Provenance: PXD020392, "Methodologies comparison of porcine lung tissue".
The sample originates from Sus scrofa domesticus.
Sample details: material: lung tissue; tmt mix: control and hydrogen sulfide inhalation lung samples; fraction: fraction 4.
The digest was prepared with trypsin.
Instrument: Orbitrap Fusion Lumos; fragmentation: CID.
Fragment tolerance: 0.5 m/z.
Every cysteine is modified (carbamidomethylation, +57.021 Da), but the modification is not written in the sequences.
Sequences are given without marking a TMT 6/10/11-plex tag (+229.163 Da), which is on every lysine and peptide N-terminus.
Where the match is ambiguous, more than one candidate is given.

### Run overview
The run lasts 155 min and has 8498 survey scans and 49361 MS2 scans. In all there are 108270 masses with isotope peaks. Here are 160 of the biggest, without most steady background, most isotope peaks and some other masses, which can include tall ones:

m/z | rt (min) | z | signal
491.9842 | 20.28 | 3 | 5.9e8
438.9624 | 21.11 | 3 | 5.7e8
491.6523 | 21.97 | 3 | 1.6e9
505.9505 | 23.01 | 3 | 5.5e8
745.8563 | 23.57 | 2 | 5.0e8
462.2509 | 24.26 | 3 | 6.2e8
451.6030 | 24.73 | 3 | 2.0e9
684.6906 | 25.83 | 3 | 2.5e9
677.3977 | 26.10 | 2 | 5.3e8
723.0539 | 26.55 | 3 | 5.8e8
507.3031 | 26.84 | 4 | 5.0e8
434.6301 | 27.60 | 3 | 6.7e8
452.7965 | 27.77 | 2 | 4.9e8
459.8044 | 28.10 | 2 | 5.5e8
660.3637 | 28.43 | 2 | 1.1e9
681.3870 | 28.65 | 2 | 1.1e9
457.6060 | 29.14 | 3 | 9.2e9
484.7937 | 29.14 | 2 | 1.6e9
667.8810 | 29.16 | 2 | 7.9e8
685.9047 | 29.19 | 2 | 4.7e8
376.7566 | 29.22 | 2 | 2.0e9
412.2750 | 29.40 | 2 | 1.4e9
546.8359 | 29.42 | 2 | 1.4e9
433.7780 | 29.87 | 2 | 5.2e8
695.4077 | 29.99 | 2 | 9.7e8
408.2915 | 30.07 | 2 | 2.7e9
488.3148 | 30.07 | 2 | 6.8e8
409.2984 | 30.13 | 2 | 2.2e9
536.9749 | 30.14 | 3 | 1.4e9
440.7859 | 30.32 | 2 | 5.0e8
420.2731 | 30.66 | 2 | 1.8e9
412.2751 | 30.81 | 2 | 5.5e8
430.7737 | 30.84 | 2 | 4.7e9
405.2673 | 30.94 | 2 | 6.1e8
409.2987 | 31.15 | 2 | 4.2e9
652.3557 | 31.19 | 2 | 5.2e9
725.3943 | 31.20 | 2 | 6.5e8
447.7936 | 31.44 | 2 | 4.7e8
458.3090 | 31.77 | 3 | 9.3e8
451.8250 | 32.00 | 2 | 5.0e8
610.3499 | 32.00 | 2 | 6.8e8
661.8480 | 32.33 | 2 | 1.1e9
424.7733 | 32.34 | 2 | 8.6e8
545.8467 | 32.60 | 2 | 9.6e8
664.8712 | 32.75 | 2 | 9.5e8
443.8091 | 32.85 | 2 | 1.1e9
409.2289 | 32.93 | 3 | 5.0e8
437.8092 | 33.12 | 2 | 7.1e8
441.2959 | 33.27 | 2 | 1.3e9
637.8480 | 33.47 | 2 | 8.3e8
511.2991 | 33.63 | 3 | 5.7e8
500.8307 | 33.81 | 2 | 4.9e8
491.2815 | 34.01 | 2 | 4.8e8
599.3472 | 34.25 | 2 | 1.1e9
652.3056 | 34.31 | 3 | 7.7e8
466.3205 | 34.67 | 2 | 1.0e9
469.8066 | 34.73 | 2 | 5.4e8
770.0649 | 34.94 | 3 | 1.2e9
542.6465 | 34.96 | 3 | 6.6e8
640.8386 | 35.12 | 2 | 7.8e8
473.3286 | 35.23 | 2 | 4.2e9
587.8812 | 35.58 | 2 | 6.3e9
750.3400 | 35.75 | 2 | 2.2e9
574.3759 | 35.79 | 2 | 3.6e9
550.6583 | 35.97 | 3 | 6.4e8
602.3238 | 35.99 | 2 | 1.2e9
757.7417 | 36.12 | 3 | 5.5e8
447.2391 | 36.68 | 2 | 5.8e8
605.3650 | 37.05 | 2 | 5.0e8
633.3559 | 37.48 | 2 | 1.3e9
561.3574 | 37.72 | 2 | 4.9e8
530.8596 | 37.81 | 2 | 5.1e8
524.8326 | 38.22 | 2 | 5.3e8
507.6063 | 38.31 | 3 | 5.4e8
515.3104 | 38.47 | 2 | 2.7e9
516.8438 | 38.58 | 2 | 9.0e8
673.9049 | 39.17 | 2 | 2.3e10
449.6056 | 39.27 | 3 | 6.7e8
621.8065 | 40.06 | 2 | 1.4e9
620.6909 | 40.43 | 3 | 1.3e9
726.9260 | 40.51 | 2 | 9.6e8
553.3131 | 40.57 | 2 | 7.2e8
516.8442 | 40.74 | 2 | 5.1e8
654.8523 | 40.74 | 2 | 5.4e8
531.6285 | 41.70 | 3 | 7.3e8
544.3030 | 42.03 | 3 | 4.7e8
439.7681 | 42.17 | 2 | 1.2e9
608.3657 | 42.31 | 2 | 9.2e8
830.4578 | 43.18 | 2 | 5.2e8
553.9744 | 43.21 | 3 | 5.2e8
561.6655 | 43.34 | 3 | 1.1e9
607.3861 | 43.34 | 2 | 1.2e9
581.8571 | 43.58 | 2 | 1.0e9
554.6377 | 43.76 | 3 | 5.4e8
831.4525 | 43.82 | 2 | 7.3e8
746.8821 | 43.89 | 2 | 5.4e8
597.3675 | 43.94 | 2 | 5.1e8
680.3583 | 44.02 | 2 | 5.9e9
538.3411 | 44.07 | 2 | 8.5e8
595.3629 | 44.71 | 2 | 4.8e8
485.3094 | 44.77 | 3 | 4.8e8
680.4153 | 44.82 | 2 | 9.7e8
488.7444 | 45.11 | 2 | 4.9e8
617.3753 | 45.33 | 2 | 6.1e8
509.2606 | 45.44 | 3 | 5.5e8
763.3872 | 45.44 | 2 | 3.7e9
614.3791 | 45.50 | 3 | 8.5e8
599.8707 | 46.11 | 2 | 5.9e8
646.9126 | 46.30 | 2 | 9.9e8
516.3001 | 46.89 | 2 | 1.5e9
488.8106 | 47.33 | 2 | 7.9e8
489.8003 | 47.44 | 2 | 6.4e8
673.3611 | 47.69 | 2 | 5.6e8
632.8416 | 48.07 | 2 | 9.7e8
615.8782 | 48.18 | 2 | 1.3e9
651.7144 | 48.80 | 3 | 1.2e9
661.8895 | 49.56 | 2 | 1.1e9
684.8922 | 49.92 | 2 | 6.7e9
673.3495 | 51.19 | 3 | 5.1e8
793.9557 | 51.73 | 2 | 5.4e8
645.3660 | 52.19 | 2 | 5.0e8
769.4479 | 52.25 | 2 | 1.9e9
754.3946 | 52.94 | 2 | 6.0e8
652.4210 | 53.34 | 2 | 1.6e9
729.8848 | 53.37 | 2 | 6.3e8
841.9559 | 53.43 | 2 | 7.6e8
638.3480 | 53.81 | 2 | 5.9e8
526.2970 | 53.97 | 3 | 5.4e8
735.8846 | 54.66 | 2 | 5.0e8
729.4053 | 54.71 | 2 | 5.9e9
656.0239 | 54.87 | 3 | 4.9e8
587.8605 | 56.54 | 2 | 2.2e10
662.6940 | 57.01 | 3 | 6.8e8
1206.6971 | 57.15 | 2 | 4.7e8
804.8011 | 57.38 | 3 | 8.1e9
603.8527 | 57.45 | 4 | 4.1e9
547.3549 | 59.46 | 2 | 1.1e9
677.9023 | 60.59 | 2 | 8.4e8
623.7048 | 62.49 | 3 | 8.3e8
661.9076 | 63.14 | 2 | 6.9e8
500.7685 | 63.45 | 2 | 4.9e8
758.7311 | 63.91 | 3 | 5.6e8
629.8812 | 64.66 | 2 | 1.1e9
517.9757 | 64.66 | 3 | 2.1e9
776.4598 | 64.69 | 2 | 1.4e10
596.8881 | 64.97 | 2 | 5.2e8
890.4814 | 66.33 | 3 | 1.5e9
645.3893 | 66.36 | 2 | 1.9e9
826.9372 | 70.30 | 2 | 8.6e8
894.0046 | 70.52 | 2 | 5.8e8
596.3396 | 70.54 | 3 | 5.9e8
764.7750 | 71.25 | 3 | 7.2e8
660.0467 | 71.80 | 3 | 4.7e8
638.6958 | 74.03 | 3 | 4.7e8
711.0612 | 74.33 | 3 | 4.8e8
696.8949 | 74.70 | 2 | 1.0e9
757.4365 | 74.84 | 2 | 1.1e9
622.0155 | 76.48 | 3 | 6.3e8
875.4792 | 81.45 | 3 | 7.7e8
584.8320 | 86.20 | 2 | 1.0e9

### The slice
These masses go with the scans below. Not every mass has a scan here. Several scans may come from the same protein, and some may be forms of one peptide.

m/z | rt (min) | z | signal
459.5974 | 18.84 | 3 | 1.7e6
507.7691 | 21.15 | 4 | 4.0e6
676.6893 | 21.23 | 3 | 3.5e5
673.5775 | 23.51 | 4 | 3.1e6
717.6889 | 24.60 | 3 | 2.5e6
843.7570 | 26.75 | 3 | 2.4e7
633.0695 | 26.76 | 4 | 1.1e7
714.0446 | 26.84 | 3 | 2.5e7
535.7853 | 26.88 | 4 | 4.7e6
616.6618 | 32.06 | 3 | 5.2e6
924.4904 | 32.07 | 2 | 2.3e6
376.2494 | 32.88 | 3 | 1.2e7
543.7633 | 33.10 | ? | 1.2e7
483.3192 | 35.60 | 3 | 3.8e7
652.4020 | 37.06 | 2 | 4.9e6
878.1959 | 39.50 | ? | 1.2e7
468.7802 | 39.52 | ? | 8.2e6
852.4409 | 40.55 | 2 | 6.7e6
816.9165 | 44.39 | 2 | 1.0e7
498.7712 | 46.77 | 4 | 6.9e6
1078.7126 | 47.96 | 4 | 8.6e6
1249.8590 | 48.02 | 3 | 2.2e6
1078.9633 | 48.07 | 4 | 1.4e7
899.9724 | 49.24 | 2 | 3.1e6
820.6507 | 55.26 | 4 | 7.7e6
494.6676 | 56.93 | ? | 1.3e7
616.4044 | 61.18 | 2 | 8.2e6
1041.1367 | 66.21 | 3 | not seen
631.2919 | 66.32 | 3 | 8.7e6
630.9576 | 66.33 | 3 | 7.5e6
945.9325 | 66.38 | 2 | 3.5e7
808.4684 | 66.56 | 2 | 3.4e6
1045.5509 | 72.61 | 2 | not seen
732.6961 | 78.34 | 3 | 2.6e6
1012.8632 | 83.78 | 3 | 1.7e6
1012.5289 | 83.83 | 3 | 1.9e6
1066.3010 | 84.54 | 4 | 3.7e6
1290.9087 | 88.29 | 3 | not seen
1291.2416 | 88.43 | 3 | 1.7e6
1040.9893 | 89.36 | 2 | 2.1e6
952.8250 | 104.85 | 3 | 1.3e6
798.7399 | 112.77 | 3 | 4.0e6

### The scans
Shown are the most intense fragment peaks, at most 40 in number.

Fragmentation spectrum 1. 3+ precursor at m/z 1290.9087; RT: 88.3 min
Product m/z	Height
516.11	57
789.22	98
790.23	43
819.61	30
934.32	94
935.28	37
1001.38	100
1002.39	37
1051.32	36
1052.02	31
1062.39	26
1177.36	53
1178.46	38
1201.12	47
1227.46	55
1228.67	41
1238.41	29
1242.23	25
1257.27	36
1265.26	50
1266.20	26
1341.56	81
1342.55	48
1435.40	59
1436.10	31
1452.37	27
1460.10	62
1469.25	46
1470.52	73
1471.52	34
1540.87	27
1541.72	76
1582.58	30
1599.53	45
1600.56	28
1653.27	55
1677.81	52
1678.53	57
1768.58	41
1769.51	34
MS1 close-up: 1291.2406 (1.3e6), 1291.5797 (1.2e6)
Peptide: NGDGFVDQDEYIADMFSHEEGGPEPDWVLSER as its M+1 isotope, 90%
Fragment matches: y6 = 789.22, y8 = 1001.38, y10 = 1227.46, y12 = 1341.56, y13 = 1470.52, y14 = 1599.53, y18^2 = 1051.32, y21^2 = 1201.12, y29^2 = 1677.81, b3 = 516.11, b7 = 934.32, b8 = 1062.39, b9 = 1177.36, b12 = 1582.58, b14 = 1768.58, b20^2 = 1265.26, b24^2 = 1435.40, b26^2 = 1540.87, b11-17 = 1452.37, y6 M+1 = 790.23, b7 M+1 = 935.28, y8 M+1 = 1002.39, b9 M+1 = 1178.46, y12 M+1 = 1342.55, y13 M+1 = 1471.52, y14 M+1 = 1600.56, b14 M+1 = 1769.51

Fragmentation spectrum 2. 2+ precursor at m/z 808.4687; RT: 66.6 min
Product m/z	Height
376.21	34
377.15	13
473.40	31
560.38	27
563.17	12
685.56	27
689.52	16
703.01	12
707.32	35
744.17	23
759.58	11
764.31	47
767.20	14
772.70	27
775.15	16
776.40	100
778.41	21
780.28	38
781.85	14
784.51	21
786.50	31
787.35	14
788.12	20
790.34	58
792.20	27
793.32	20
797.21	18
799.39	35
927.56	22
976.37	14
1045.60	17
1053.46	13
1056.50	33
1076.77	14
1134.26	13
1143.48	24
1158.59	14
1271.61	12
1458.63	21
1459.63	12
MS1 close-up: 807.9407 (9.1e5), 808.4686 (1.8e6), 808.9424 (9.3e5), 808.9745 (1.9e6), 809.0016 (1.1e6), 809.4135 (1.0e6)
Peptide: DLLNELESPK, 99%
Fragment matches: y1 = 376.21, y2 = 473.40, y3 = 560.38, y4 = 689.52, y7 = 1045.60, y8 = 1158.59, y9 = 1271.61, b4 = 685.56, b6 = 927.56, b7 = 1056.50, b8 = 1143.48, y5-18 = 784.51, precursor-18^2 = 799.39, y1 M+1 = 377.15

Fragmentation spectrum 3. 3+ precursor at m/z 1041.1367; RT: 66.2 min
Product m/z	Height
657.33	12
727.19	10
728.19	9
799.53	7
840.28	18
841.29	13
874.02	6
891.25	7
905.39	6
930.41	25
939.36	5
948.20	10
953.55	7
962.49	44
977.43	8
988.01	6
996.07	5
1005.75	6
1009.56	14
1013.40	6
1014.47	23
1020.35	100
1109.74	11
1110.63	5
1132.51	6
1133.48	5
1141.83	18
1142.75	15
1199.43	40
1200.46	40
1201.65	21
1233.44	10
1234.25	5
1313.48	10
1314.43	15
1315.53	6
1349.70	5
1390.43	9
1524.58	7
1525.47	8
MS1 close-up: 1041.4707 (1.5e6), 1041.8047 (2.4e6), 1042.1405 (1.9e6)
Peptide: NPTDAYQLNYDM(+15.99)HNPFDICAASYR, 90%
Fragment matches: y6 = 727.19, y7 = 840.28, y10 = 1199.43, y11 = 1313.48, y13^2 = 799.53, y20^2 = 1233.44, b6 = 891.25, b8 = 1132.51, b11 = 1524.58, b17^2 = 1141.83, y11^2 or b4 = 657.33, b11 M+1 = 1525.47

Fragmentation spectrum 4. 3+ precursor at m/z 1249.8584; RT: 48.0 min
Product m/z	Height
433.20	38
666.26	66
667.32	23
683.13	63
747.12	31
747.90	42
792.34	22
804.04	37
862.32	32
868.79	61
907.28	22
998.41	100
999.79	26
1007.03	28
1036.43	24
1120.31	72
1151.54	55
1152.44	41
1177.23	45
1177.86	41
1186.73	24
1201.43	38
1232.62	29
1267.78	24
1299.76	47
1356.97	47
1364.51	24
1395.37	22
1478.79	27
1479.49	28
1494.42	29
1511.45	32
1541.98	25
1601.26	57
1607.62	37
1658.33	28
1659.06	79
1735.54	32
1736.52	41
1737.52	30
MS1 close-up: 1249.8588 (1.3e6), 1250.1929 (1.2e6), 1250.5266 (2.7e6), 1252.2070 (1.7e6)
Peptide: ELGHPVEEEDELESGDQDDEDDEDEDDGK, 99%
Fragment matches: y2 = 433.20, y5 = 792.34, y6 = 907.28, y7 = 1036.43, y8 = 1151.54, y10 = 1395.37, y16^2 = 1007.03, y25^2 = 1541.98, b4 = 666.26, b6 = 862.32, b8 = 1120.31, b10 = 1364.51, b10^2 = 683.13, b11^2 = 747.12, b12^2 = 804.04, b13^2 = 868.79, b19^2 = 1177.23, b22^2 = 1356.97, b24^2 = 1478.79, b27^2 = 1658.33, b20-18^2 = 1232.62, b13 or y13-18 = 1735.54, b4 M+1 = 667.32, y8 M+1 = 1152.44

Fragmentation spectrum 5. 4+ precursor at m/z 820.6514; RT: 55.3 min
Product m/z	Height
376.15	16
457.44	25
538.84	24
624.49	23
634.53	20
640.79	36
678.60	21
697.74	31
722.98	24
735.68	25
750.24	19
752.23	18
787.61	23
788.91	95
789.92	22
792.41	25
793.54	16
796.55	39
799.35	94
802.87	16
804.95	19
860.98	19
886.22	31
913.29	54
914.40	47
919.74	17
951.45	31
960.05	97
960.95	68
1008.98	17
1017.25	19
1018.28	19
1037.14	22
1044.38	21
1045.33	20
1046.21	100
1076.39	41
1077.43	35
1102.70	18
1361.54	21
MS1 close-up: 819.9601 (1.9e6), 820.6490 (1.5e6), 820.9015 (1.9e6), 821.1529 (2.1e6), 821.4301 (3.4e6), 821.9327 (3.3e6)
Peptide: QATYGYYLGNPTEFHDTSDHQTFK as its M+1 isotope, 95%
Fragment matches: y1 = 376.15, y3 = 624.49, y4 = 752.23, y10^2 = 722.98, y11^2 = 796.55, y12^2 = 860.98, y14^2 = 960.05, y15^2 = 1017.25, y15^3 = 678.60, b5 = 750.24, b6 = 913.29, b7 = 1076.39, b7^2 = 538.84, b16^2 = 1044.38, b7 M+1 = 1077.43

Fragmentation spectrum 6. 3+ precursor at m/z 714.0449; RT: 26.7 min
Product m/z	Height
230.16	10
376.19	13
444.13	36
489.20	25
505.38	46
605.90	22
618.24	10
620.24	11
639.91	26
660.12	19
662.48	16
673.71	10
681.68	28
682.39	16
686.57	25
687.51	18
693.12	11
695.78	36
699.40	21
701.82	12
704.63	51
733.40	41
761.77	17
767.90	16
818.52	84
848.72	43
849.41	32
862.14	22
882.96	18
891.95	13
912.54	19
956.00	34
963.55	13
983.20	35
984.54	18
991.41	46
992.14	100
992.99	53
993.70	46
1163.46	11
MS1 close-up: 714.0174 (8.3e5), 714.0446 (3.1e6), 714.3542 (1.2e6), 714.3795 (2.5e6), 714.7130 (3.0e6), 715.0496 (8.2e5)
Peptide: STAEDETAEKDEK, 99%
Fragment matches: y1 = 376.19, y2 = 505.38, y3 = 620.24, y7^2 = 639.91, y8^2 = 704.63, y9^2 = 761.77, y11^2 = 862.14, y12^2 = 912.54, b3 = 489.20, b4 = 618.24, b5 = 733.40, b7 = 963.55, b9 = 1163.46, b11^2 = 818.52, b12^2 = 882.96

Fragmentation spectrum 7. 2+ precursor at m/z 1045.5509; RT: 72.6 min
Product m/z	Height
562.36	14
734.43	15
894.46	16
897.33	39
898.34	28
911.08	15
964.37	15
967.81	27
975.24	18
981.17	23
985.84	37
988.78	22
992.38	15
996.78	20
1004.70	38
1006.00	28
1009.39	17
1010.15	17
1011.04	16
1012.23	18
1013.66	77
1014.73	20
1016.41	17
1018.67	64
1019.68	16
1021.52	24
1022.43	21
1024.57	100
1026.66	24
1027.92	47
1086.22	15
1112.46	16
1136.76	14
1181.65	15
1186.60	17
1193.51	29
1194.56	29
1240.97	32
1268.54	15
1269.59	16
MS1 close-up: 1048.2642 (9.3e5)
Peptide: FNALFAQGN(+0.98)YSEAAK, 55%
Fragment matches: y5 = 734.43, y6 = 897.33, y7 = 1012.23, y10 = 1268.54, b3 = 562.36, b7 = 1021.52, b9 = 1193.51, y6 M+1 = 898.34

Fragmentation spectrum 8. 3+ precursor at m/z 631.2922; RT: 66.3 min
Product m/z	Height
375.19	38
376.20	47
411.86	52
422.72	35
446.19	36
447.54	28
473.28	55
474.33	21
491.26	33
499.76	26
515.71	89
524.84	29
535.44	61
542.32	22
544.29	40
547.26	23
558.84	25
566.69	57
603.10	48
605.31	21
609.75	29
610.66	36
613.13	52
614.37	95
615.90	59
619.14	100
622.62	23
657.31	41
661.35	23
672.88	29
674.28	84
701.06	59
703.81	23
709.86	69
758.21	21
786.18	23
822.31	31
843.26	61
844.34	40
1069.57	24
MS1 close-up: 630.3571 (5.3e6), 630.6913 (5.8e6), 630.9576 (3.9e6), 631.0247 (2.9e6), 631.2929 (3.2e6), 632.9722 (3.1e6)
Peptide: NSWGTSWGEDGYFR as its M+1 isotope, 99%
Fragment matches: y4 = 542.32, y5 = 657.31, y6 = 786.18, y7 = 843.26, y9^2 = 558.84, y10^2 = 609.75, b4 = 674.28, b7^2 = 524.84, b11^2 = 703.81, b5-17 = 758.21, b8-18^2 = 544.29, y8^2 or b7-18^2 = 515.71, y7 M+1 = 844.34

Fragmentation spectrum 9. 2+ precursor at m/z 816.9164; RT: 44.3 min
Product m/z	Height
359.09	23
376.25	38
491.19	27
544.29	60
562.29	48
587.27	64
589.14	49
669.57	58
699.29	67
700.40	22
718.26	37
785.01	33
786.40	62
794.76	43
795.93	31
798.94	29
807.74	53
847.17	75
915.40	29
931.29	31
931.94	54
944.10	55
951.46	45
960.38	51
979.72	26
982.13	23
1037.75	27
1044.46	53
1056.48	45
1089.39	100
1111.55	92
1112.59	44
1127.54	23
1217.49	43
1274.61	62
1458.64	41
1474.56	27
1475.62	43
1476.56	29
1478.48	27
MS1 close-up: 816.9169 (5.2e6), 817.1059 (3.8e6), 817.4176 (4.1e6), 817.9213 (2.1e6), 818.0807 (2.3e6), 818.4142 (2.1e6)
Peptide: ETEEELEQLQR, 99%
Fragment matches: y4 = 544.29, y6 = 786.40, y7 = 915.40, y8 = 1044.46, y9^2 = 587.27, y10 = 1274.61, b1 = 359.09, b3 = 589.14, b4 = 718.26, b5 = 847.17, b6 = 960.38, b7 = 1089.39, b8 = 1217.49, b10 = 1458.64, precursor-18^2 = 807.74

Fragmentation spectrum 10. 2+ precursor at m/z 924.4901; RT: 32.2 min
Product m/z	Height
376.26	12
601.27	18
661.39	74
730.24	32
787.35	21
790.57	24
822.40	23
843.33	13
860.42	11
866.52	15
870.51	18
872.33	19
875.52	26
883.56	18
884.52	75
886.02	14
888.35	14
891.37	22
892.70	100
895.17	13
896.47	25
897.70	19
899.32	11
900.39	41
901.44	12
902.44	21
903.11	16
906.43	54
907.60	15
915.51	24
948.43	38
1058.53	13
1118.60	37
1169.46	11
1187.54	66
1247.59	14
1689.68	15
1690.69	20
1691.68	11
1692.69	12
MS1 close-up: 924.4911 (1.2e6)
Peptide: GGQEEGIGTEPTSK, 99%
Fragment matches: y1 = 376.26, y4 = 661.39, y5 = 790.57, y6 = 891.37, y7 = 948.43, y9 = 1118.60, y10 = 1247.59, b4 = 601.27, b5 = 730.24, b6 = 787.35, b7 = 900.39, b9 = 1058.53, b10 = 1187.54, b10-18 = 1169.46, precursor-18^2 = 915.51, b7 M+1 = 901.44

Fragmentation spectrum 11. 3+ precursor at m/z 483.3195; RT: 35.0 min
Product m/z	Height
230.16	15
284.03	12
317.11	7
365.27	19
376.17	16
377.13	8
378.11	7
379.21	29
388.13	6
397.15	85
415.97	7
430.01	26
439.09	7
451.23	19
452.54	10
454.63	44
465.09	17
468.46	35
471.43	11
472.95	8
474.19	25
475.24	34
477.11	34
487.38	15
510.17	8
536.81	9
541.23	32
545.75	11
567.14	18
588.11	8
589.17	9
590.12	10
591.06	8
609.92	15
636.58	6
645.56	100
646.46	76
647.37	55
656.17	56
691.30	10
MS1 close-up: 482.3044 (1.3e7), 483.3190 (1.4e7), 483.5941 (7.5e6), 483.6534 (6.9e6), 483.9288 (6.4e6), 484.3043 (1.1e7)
Peptide: KGLTDVK, 98%
Fragment matches: y1 = 376.17, y2 = 475.24, y3 = 590.12, y4 = 691.30, b3^2 = 379.21, b4^2 = 430.01, b5^2 = 487.38, b6^2 = 536.81

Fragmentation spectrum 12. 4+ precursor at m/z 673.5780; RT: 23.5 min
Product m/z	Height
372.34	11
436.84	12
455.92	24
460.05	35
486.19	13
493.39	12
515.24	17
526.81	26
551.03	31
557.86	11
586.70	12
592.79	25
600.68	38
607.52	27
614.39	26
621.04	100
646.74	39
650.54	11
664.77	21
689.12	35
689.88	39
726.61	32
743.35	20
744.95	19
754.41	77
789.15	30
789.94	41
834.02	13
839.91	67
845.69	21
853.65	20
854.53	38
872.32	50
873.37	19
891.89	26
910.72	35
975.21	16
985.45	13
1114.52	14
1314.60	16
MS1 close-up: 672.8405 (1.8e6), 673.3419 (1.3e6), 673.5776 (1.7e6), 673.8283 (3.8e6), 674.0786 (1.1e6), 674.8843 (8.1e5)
Peptide: QQQEELEAEHGTGDRPAAPQDR, 99%
Fragment matches: y4 = 515.24, y7 = 754.41, y8^2 = 455.92, y11^2 = 592.79, y12^2 = 621.04, y13^2 = 689.12, y13^3 = 460.05, y15^2 = 789.15, y15^3 = 526.81, y17^3 = 607.52, y18^2 = 975.21, y18^3 = 650.54, b2 = 486.19, b3 = 614.39, b4 = 743.35, b4^2 = 372.34, b5 = 872.32, b5^2 = 436.84, b6 = 985.45, b6^2 = 493.39, b7 = 1114.52, b7^2 = 557.86, b9 = 1314.60, b13^2 = 834.02, b14^2 = 891.89, b15^3 = 646.74, b21^3 = 839.91, y14-18^2 = 744.95, b10^2 or b18^3 = 726.61, y17^2 or y8 = 910.72, b5 M+1 = 873.37

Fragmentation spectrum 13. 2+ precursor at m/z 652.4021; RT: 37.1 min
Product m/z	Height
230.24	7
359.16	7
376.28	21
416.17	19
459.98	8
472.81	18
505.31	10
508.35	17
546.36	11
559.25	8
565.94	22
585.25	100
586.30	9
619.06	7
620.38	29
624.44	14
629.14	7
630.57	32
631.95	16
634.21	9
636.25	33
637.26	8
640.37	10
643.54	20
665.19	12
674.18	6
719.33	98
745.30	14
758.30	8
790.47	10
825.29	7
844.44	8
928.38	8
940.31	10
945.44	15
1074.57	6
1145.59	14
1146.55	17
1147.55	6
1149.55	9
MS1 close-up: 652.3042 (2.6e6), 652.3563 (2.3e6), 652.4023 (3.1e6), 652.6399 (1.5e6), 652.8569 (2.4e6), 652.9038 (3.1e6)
Peptide: ETVAQGLK, 99%
Fragment matches: y1 = 376.28, y3 = 546.36, y4 = 674.18, y5 = 745.30, y6 = 844.44, y7 = 945.44, b3 = 559.25, b4 = 630.57, b5 = 758.30, b7 = 928.38, precursor-18^2 = 643.54

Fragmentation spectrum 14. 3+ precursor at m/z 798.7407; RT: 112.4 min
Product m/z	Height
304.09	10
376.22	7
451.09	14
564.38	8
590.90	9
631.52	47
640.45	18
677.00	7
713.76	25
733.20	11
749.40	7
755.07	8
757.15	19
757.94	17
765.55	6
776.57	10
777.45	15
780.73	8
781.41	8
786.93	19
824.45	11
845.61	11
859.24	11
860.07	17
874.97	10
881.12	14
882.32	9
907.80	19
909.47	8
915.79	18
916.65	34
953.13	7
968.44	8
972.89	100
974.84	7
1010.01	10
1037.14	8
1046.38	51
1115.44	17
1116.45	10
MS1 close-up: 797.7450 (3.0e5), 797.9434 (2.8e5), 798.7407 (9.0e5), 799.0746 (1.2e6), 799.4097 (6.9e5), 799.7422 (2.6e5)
Peptide: IYQGSEADSVFSGFLIFPST, 90%
Fragment matches: y3 = 304.09, y4 = 451.09, y5 = 564.38, y7 = 824.45, y9 = 968.44, y10 = 1115.44, b9^2 = 590.90, b10^2 = 640.45, b11^2 = 713.76, b12^2 = 757.15, b14^2 = 859.24, b15^2 = 915.79, b16^2 = 972.89, b17^2 = 1046.38, b10-18^2 = 631.52, b17-18^2 = 1037.14, y10 M+1 = 1116.45

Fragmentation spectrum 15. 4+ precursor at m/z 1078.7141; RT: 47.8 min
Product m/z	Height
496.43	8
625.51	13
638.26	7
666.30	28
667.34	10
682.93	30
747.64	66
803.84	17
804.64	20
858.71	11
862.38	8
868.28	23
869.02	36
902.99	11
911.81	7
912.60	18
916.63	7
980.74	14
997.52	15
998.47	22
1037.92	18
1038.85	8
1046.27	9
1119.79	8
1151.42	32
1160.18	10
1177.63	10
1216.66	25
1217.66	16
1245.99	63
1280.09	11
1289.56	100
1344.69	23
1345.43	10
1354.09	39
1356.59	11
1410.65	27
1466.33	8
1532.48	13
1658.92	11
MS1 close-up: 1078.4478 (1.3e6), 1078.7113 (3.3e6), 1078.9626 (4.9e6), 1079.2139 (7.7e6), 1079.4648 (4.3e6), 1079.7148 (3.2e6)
Compared with scan 4, the neutral mass is about 564.27 Da heavier. The peaks in common include that scan's b4, b6, b10^2 and b12^2. Shifted by that mass: that scan's y2 to 997.52 (y7 here).
Peptide: ELGHPVEEEDELESGDQDDEDDEDEDDGKEQGHI, 90%
Fragment matches: y7 = 997.52, y16^2 = 1037.92, y20^2 = 1245.99, y25^2 = 1532.48, b4 = 666.30, b6 = 862.38, b7^2 = 496.43, b9^2 = 625.51, b10^2 = 682.93, b11^2 = 747.64, b12^2 = 803.84, b13^2 = 868.28, b14^2 = 911.81, b18^2 = 1119.79, y21-18^2 = 1280.09, y22-18^2 = 1344.69, y24-17^2 = 1466.33, a4 = 638.26, y22^3 or b14-18^2 = 902.99, y10 or b22^2 = 1356.59, b4 M+1 = 667.34

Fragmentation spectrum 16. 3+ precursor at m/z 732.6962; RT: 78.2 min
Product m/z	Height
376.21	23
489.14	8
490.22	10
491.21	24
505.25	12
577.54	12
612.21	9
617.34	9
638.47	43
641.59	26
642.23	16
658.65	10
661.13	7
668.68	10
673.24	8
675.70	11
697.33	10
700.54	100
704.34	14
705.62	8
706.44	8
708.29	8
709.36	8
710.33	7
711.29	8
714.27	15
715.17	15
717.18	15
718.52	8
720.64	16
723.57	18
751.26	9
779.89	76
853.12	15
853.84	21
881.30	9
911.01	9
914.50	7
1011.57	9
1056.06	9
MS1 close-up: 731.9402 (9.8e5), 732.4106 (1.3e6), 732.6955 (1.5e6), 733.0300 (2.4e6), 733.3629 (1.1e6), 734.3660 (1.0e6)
Peptide: MGAPEYGM(+15.99)AEYLFDK, 80% or M(+15.99)GAPEYGMAEYLFDK, 20%
Too few site-determining ions to place the modification firmly.
Fragment matches for the leading candidate: y1 = 376.21, y2 = 491.21, y3 = 638.47, y4 = 751.26, y5 = 914.50, b3 = 489.14, b9^2 = 577.54, b10^2 = 641.59, b11^2 = 723.57, b12^2 = 779.89, b14^2 = 911.01, b5-18 = 697.33, b11-18^2 = 714.27

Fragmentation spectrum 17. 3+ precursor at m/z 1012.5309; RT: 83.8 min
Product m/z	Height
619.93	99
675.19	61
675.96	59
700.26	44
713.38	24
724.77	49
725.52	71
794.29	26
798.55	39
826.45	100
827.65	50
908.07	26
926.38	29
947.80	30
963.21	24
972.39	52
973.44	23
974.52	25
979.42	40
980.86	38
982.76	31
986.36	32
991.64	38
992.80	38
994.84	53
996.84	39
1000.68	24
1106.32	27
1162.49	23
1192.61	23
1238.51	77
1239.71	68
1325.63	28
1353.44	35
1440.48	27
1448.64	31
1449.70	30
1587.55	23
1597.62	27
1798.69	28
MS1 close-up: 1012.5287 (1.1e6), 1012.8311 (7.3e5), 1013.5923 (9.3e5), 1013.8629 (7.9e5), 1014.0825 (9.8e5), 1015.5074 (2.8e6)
Peptide: LEQILPNAQLVFSDPSQCDSSTK, 90%
Fragment matches: y6 = 926.38, y9 = 1238.51, y9^2 = 619.93, y10 = 1353.44, y11 = 1440.48, y12 = 1587.55, y12^2 = 794.29, y19^2 = 1162.49, b4 = 713.38, b5 = 826.45, b11^2 = 724.77, b12^2 = 798.55, b15^2 = 947.80, b16^2 = 991.64, b16-18^2 = 982.76

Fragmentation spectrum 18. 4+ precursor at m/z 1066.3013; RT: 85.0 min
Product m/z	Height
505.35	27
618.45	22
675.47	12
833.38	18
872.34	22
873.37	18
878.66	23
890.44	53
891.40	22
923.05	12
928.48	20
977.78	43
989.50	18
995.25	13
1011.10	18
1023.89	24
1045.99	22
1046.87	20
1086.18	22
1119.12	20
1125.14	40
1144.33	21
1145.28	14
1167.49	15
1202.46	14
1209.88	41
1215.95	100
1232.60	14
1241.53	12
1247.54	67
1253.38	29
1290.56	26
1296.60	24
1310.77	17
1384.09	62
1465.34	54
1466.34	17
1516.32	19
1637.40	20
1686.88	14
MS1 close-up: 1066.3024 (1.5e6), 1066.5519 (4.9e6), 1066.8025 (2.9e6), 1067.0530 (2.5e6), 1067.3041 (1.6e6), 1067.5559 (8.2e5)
Peptide: LQVVQADIASIDSDAVVHPTNTDFYTGGEVGNTLEK, 90%
Fragment matches: y2 = 505.35, y3 = 618.45, y5 = 833.38, y6 = 890.44, y7 = 989.50, y10 = 1232.60, b9 = 1167.49, b15^2 = 878.66, b17^2 = 977.78, b18^2 = 1045.99, b21^2 = 1202.46, b24^2 = 1384.09, b25^2 = 1465.34, b29^2 = 1637.40, b30^2 = 1686.88, y6 M+1 = 891.40

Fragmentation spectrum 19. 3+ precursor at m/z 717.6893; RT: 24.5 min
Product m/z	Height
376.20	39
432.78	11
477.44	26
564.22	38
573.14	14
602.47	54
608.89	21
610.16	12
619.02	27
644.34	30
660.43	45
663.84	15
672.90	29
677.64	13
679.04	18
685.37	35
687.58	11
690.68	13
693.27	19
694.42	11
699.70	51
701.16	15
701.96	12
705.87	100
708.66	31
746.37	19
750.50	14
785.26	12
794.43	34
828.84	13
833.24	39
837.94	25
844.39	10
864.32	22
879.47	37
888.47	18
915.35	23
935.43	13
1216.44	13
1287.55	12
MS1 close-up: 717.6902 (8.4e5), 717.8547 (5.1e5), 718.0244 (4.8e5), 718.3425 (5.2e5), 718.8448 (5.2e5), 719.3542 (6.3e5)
Peptide: AGGASSPSAN(+0.98)GEAGGGESTK, 95%
Fragment matches: y1 = 376.20, y3 = 564.22, y4 = 693.27, y7 = 864.32, y7^2 = 432.78, y8 = 935.43, y11^2 = 619.02, y14^2 = 746.37, y16^2 = 833.24, b5 = 573.14, b6 = 660.43, b8 = 844.39, b9 = 915.35, b12 = 1216.44, b12^2 = 608.89, b13 = 1287.55, b13^2 = 644.34, b14^2 = 672.90, b15^2 = 701.16, b17^2 = 794.43, b18^2 = 837.94, b14-18^2 = 663.84, b17-18^2 = 785.26, b18-18^2 = 828.84, b19-18^2 = 879.47, y11-17^2 or y11-18^2 = 610.16, b19^2 or y18-18^2 = 888.47, y4 M+1 = 694.42

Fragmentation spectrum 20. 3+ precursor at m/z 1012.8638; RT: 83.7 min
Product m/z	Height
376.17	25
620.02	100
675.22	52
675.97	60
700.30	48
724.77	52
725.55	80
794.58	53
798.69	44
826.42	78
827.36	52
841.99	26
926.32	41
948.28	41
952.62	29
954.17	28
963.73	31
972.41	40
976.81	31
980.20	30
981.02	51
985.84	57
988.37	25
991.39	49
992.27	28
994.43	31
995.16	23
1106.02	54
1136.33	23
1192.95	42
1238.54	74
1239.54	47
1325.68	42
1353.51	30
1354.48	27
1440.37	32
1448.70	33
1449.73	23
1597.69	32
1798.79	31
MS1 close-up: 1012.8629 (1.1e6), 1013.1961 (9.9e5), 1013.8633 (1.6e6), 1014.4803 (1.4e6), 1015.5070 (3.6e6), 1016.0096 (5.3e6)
Peptide: LEQILPNAQLVFSDPSQCDSSTK as its M+1 isotope, 90%
Fragment matches: y1 = 376.17, y6 = 926.32, y9 = 1238.54, y9^2 = 620.02, y10 = 1353.51, y11 = 1440.37, y12^2 = 794.58, y18^2 = 1106.02, b5 = 826.42, b11 = 1448.70, b11^2 = 724.77, b12^2 = 798.69, b13^2 = 841.99, b15^2 = 948.28, b16^2 = 991.39, b19^2 = 1192.95, b5 M+1 = 827.36, y9 M+1 = 1239.54, y10 M+1 = 1354.48, b11 M+1 = 1449.73

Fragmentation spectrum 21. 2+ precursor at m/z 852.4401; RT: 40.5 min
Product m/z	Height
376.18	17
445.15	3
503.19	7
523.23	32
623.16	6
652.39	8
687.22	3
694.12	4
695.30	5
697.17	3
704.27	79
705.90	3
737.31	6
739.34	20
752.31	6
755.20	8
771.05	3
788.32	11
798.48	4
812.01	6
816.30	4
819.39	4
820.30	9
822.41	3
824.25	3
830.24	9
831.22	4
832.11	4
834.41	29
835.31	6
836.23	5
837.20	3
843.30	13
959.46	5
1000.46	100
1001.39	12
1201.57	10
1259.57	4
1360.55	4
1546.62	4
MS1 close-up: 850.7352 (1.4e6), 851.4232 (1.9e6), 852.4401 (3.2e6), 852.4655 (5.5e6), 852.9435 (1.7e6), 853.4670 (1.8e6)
Peptide: NTSGDPSALESQIR, 90%
Fragment matches: y4 = 503.19, y7 = 816.30, y9 = 1000.46, y12 = 1259.57, y13 = 1360.55, b2 = 445.15, b5 = 704.27, b8 = 959.46, b10 = 1201.57, y7-18 = 798.48, b5-17 = 687.22, precursor-18^2 = 843.30, y9 M+1 = 1001.39

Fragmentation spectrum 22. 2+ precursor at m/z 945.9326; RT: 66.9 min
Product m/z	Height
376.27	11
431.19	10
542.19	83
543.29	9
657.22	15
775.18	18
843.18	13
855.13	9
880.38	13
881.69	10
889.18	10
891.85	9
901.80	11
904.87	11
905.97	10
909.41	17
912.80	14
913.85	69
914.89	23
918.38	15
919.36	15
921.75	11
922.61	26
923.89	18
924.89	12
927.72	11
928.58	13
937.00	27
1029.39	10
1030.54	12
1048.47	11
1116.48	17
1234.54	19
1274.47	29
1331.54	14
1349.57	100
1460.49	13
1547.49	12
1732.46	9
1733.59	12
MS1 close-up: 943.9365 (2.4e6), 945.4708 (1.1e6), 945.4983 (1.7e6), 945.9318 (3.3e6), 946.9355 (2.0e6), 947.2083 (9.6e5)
Peptide: NSWGTSWGEDGYFR, 99%
Fragment matches: y4 = 542.19, y7 = 843.18, y8 = 1029.39, y9 = 1116.48, y11 = 1274.47, y12 = 1460.49, y13 = 1547.49, b2 = 431.19, b5 = 775.18, b7 = 1048.47, b9 = 1234.54, b10 = 1349.57, b7-18 = 1030.54, b10-18 = 1331.54, y5 or b4-17 = 657.22, precursor-18^2 = 937.00, y4 M+1 = 543.29

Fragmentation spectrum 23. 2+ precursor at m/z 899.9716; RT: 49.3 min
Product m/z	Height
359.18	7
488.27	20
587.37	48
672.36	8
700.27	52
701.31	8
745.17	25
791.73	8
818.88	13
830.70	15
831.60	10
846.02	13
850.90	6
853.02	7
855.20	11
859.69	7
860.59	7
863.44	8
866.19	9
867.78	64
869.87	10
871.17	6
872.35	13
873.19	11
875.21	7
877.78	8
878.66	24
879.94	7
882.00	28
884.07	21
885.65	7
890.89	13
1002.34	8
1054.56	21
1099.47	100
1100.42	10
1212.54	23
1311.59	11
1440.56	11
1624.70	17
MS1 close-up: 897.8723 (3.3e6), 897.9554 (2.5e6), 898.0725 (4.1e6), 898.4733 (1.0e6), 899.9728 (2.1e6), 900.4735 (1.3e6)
Peptide: EEVIPSGIPQTEDR, 99%
Fragment matches: y6 = 745.17, y9 = 1002.34, y10 = 1099.47, y11 = 1212.54, y12 = 1311.59, y13 = 1440.56, b1 = 359.18, b2 = 488.27, b3 = 587.37, b4 = 700.27, b8 = 1054.56, b13 = 1624.70, a4 = 672.36, precursor-18^2 = 890.89, b4 M+1 = 701.31, y10 M+1 = 1100.42

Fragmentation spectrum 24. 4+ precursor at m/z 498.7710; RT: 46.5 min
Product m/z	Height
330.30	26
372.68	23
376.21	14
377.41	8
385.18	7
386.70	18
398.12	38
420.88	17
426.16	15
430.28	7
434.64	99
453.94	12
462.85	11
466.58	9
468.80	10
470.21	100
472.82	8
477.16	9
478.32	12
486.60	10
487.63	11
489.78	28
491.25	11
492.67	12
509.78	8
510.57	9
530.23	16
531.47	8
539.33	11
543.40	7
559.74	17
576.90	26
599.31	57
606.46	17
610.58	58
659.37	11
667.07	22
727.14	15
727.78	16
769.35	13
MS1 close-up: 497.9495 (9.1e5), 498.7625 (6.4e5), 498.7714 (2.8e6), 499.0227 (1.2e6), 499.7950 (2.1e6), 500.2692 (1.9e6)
Peptide: VARPEELQWDLGGHR, 90%
Fragment matches: y4 = 426.16, y5 = 539.33, y7^2 = 420.88, b8^2 = 576.90

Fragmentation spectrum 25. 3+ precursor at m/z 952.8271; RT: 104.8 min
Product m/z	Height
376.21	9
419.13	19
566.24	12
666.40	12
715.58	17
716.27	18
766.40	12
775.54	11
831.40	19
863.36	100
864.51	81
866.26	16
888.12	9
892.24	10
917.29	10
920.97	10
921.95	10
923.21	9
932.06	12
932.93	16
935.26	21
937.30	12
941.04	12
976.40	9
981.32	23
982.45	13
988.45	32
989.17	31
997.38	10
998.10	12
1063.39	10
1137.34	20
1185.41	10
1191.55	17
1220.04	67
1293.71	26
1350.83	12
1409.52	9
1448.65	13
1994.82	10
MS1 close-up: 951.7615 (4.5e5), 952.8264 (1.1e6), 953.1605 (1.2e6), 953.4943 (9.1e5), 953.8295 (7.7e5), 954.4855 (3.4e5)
Peptide: ITCVYDPLGTVTEDSLPSLFFPR, 90%
Fragment matches: y3 = 419.13, y4 = 566.24, y6 = 766.40, y7 = 863.36, y8 = 976.40, y9 = 1063.39, b5 = 866.26, b6 = 981.32, b8 = 1191.55, b11 = 1448.65, b12^2 = 775.54, b15^2 = 941.04, b16^2 = 997.38, b20^2 = 1220.04, b15-18^2 = 932.06, b16-18^2 = 988.45, b11-18^2 or b11-17^2 = 716.27, b6 M+1 = 982.45

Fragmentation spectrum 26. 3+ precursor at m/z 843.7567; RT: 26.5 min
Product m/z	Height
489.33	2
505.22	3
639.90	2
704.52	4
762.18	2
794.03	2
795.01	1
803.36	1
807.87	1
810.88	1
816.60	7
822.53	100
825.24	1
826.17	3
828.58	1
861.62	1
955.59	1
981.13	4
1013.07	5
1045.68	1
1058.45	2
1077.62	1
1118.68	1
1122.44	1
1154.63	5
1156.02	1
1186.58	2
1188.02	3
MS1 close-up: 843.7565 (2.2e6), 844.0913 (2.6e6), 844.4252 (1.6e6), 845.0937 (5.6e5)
Peptide: M(+15.99)QNSTAEDETAEKDEK, 90%
Fragment matches: y7^2 = 639.90, y8^2 = 704.52

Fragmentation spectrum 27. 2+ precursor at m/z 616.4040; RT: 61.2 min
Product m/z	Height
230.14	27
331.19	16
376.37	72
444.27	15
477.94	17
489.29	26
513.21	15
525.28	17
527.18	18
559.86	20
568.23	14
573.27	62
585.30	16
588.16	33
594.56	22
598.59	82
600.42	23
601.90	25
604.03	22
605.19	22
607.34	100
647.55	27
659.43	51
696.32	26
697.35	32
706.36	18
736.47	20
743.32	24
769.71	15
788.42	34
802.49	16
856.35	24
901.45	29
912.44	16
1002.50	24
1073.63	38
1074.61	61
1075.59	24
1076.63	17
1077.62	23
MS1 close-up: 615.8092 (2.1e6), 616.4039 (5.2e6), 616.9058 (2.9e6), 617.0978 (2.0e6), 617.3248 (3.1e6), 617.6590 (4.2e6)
Peptide: TLEGLLK, 95%
Fragment matches: y1 = 376.37, y2 = 489.29, y4 = 659.43, y5 = 788.42, y6 = 901.45, b1 = 331.19, b2 = 444.27, b3 = 573.27, b5 = 743.32, b6 = 856.35, y3-17 = 585.30, precursor-18^2 = 607.34

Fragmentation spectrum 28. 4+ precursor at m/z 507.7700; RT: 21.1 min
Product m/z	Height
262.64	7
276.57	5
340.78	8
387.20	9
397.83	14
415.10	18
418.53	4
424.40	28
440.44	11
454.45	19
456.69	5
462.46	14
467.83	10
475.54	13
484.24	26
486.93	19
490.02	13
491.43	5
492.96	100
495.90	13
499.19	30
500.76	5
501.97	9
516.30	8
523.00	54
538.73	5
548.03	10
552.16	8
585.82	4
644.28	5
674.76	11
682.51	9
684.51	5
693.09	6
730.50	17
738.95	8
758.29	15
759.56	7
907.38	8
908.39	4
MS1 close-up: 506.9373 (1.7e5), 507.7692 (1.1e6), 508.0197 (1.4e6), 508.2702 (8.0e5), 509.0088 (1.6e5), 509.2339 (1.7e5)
Peptide: NAHQNIHPENQELVR, 99%
Fragment matches: y3 = 387.20, y4 = 516.30, y5 = 644.28, y6 = 758.29, y11^2 = 674.76, y12^2 = 738.95, b2 = 415.10, b3 = 552.16, b3^2 = 276.57, b4^2 = 340.78, b5^2 = 397.83, b6 = 907.38, b6^2 = 454.45, b7^2 = 523.00, b9^3 = 424.40, b10^3 = 462.46, b12^3 = 548.03, y8^2 or y12^3 = 492.96, b6 M+1 = 908.39

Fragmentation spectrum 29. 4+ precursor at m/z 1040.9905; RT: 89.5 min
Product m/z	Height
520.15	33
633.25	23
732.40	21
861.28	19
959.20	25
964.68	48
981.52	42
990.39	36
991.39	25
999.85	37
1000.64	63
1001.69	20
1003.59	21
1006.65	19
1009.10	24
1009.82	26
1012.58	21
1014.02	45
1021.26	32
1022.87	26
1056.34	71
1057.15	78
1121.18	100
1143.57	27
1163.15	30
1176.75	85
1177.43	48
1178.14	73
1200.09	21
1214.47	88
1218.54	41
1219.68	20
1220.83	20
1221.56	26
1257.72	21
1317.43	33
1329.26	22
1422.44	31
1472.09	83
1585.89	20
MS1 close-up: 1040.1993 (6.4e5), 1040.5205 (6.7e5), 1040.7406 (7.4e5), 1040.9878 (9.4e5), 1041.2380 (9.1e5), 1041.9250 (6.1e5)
Peptide: EGDELAEGERPEEDAAALELSSDEAVEVEEVIEESR as its M+1 isotope, 90%
Fragment matches: y4 = 520.15, y5 = 633.25, y6 = 732.40, y7 = 861.28, y8 = 990.39, y10 = 1218.54, y11 = 1317.43, b16^2 = 964.68, b17^2 = 999.85, b18^2 = 1056.34, b19^2 = 1121.18, b20^2 = 1177.43, b21^2 = 1221.56, b25^2 = 1422.44, b26^2 = 1472.09, b28^2 = 1585.89, y21-18^2 = 1143.57, y8 M+1 = 991.39, y10 M+1 = 1219.68

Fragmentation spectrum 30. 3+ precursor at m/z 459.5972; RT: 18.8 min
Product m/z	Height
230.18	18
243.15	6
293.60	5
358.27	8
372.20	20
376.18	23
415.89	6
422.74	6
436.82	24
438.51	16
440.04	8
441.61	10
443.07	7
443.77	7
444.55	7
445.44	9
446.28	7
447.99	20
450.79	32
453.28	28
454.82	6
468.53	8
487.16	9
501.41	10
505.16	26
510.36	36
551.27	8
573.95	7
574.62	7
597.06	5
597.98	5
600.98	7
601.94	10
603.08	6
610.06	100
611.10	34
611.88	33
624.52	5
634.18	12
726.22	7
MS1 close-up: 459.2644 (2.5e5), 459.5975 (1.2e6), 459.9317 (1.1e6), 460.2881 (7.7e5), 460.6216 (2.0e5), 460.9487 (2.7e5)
Peptide: VREEEEK, 98%
Fragment matches: y1 = 376.18, y2 = 505.16, y3 = 634.18, b2^2 = 243.15, b4^2 = 372.20, b5^2 = 436.82, b6^2 = 501.41, y2-18 = 487.16

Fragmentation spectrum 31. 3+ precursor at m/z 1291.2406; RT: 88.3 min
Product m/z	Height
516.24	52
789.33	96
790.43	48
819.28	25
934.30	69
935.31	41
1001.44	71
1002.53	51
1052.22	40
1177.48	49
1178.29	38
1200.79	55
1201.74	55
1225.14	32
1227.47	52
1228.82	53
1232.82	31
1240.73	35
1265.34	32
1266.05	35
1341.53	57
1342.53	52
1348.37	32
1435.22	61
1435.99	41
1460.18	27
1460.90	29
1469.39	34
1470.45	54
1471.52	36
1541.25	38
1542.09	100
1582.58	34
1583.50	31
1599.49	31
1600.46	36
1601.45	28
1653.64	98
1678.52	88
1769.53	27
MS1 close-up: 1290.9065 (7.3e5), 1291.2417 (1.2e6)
Peptide: NGDGFVDQDEYIADMFSHEEGGPEPDWVLSER as its M+2 isotope, 90%
Fragment matches: y6 = 789.33, y8 = 1001.44, y10 = 1227.47, y12 = 1341.53, y13 = 1470.45, y14 = 1599.49, b3 = 516.24, b6 = 819.28, b7 = 934.30, b9 = 1177.48, b11 = 1469.39, b12 = 1582.58, b13 = 1653.64, b20^2 = 1265.34, b24^2 = 1435.22, b26^2 = 1541.25, y21^2 or b19^2 = 1200.79, y6 M+1 = 790.43, b7 M+1 = 935.31, y8 M+1 = 1002.53, b9 M+1 = 1178.29, y12 M+1 = 1342.53, y13 M+1 = 1471.52, b12 M+1 = 1583.50, y14 M+1 = 1600.46

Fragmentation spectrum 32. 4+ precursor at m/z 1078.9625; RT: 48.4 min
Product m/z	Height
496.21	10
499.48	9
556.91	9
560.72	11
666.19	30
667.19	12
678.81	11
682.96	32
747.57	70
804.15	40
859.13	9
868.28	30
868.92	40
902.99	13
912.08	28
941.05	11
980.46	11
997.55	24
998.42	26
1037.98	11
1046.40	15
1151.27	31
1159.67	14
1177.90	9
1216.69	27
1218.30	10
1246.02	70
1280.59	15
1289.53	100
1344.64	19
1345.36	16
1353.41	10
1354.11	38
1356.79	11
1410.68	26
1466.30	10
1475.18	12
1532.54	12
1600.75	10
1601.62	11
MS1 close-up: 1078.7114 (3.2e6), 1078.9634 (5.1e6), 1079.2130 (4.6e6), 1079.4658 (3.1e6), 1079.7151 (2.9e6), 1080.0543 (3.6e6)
Peptide: ELGHPVEEEDELESGDQDDEDDEDEDDGKEQGHI as its M+1 isotope, 70% or ELGHPVEEEDELESGDQ(+0.98)DDEDDEDEDDGKEQGHI, 10%
Either deamidation, or the instrument picked a heavier isotope.
Fragment matches for the leading candidate: y7 = 997.55, y7^2 = 499.48, y8^2 = 556.91, y10^2 = 678.81, y16^2 = 1037.98, y18^2 = 1159.67, y22^2 = 1353.41, y25^2 = 1532.54, b4 = 666.19, b7^2 = 496.21, b8^2 = 560.72, b10^2 = 682.96, b11^2 = 747.57, b12^2 = 804.15, b13^2 = 868.28, b14^2 = 912.08, b16^2 = 998.42, y22-18^2 = 1344.64, y22^3 or b14-18^2 = 902.99, y15^2 or y7-17 = 980.46, y10 or b22^2 = 1356.79, y12 or b26^2 = 1600.75, b4 M+1 = 667.19

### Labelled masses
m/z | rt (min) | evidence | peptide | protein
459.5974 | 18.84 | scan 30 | VREEEEK | CALD1
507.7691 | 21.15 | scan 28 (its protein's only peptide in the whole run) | NAHQNIHPENQELVR | RNF170 (rests on one peptide)
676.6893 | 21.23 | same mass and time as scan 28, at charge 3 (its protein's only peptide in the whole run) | NAHQNIHPENQELVR | RNF170 (rests on one peptide)
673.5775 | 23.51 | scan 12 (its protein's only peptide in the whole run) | QQQEELEAEHGTGDRPAAPQDR | Bystin (A0A8D1X0T8) (rests on one peptide)
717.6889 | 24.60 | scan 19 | AGGASSPSAN(+0.98)GEAGGGESTK | DNAJB12
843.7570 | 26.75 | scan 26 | M(+15.99)QNSTAEDETAEKDEK | CALD1
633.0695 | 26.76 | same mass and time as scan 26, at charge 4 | M(+15.99)QNSTAEDETAEKDEK | CALD1
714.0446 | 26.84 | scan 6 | STAEDETAEKDEK | CALD1
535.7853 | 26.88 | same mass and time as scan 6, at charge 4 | STAEDETAEKDEK | CALD1
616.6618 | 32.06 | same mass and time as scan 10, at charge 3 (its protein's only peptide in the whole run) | GGQEEGIGTEPTSK | Nuclear valosin-containing protein-like (A0A8D1MW29) (rests on one peptide)
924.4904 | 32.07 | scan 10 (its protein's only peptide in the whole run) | GGQEEGIGTEPTSK | Nuclear valosin-containing protein-like (A0A8D1MW29) (rests on one peptide)
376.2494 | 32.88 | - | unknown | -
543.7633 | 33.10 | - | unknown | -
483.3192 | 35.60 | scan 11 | KGLTDVK | CALD1
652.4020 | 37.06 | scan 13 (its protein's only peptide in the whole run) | ETVAQGLK | SAAL1 (rests on one peptide)
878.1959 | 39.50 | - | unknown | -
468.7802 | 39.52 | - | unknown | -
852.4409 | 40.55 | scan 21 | NTSGDPSALESQIR | Nesprin-1 (A0A480VIL0)
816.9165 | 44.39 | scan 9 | ETEEELEQLQR | Nesprin-1 (A0A480VIL0)
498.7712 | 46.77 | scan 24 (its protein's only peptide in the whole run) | VARPEELQWDLGGHR | Rho guanine nucleotide exchange factor 40 (A0A8D1JJT3) (rests on one peptide)
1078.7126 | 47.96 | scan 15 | ELGHPVEEEDELESGDQDDEDDEDEDDGKEQGHI | General vesicular transport factor p115 (A0A480JSR1)
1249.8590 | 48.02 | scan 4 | ELGHPVEEEDELESGDQDDEDDEDEDDGK | General vesicular transport factor p115 (A0A480JSR1)
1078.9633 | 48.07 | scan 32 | ELGHPVEEEDELESGDQDDEDDEDEDDGKEQGHI as its M+1 isotope (uncertain) | General vesicular transport factor p115 (A0A480JSR1), if the peptide is right
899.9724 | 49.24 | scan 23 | EEVIPSGIPQTEDR | Nesprin-1 (A0A480VIL0)
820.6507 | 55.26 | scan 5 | QATYGYYLGNPTEFHDTSDHQTFK as its M+1 isotope | RCN1
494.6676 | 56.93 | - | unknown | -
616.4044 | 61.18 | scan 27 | TLEGLLK | Nesprin-1 (A0A480VIL0)
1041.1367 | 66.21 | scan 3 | NPTDAYQLNYDM(+15.99)HNPFDICAASYR | Coatomer subunit alpha (A0A8D1HYW8)
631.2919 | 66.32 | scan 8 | NSWGTSWGEDGYFR as its M+1 isotope | Dipeptidyl peptidase 1 (A0A8D1JRG7)
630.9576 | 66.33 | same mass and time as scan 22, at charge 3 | NSWGTSWGEDGYFR | Dipeptidyl peptidase 1 (A0A8D1JRG7)
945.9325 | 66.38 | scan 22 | NSWGTSWGEDGYFR | Dipeptidyl peptidase 1 (A0A8D1JRG7)
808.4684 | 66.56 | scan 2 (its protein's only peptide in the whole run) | DLLNELESPK | WDR11 (rests on one peptide)
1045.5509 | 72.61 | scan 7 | FNALFAQGN(+0.98)YSEAAK (uncertain) | Clathrin heavy chain (A0A4X1SSY6), if the peptide is right
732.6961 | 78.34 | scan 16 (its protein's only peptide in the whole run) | MGAPEYGM(+15.99)AEYLFDK (site uncertain) | FTH1 (rests on one peptide)
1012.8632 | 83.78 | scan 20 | LEQILPNAQLVFSDPSQCDSSTK as its M+1 isotope | FCHO2
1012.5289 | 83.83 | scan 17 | LEQILPNAQLVFSDPSQCDSSTK | FCHO2
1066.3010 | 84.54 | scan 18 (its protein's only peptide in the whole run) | LQVVQADIASIDSDAVVHPTNTDFYTGGEVGNTLEK | Core histone macro-H2A (A0A480IQL7) (rests on one peptide)
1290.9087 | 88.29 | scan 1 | NGDGFVDQDEYIADMFSHEEGGPEPDWVLSER as its M+1 isotope | RCN1
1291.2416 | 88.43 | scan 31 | NGDGFVDQDEYIADMFSHEEGGPEPDWVLSER as its M+2 isotope | RCN1
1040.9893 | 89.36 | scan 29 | EGDELAEGERPEEDAAALELSSDEAVEVEEVIEESR as its M+1 isotope | Caveolae associated protein 1 (A0A8D1CV09)
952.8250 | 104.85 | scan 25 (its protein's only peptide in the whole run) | ITCVYDPLGTVTEDSLPSLFFPR | Olfactomedin-like domain-containing protein (A0A8D2CAA0) (rests on one peptide)
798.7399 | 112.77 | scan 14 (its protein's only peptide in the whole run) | IYQGSEADSVFSGFLIFPST | C1QA (rests on one peptide)

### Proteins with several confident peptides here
- Scans 1, 5 and 31: 2 peptides of Reticulocalbin-1 (RCN1, A0A4X1SU18). These scans cover residues 217-240 and 293-324 of its 406 residues.
- Scans 4 and 15: 2 peptides of General vesicular transport factor p115 (A0A480JSR1). These scans cover residues 941-974 of its 974 residues. Scan 32 may belong here too.
- Scans 6, 11, 26 and 30: 4 peptides of Caldesmon 1 (CALD1, A0A8D0S0Y4). These scans cover residues 207-222, 566-572 and 674-680 of its 871 residues.
- Scans 9, 21, 23 and 27: 4 peptides of Nesprin-1 (A0A480VIL0). These scans cover residues 3557-3570, 3749-3755, 8347-8360 and 8482-8492 of its 8821 residues.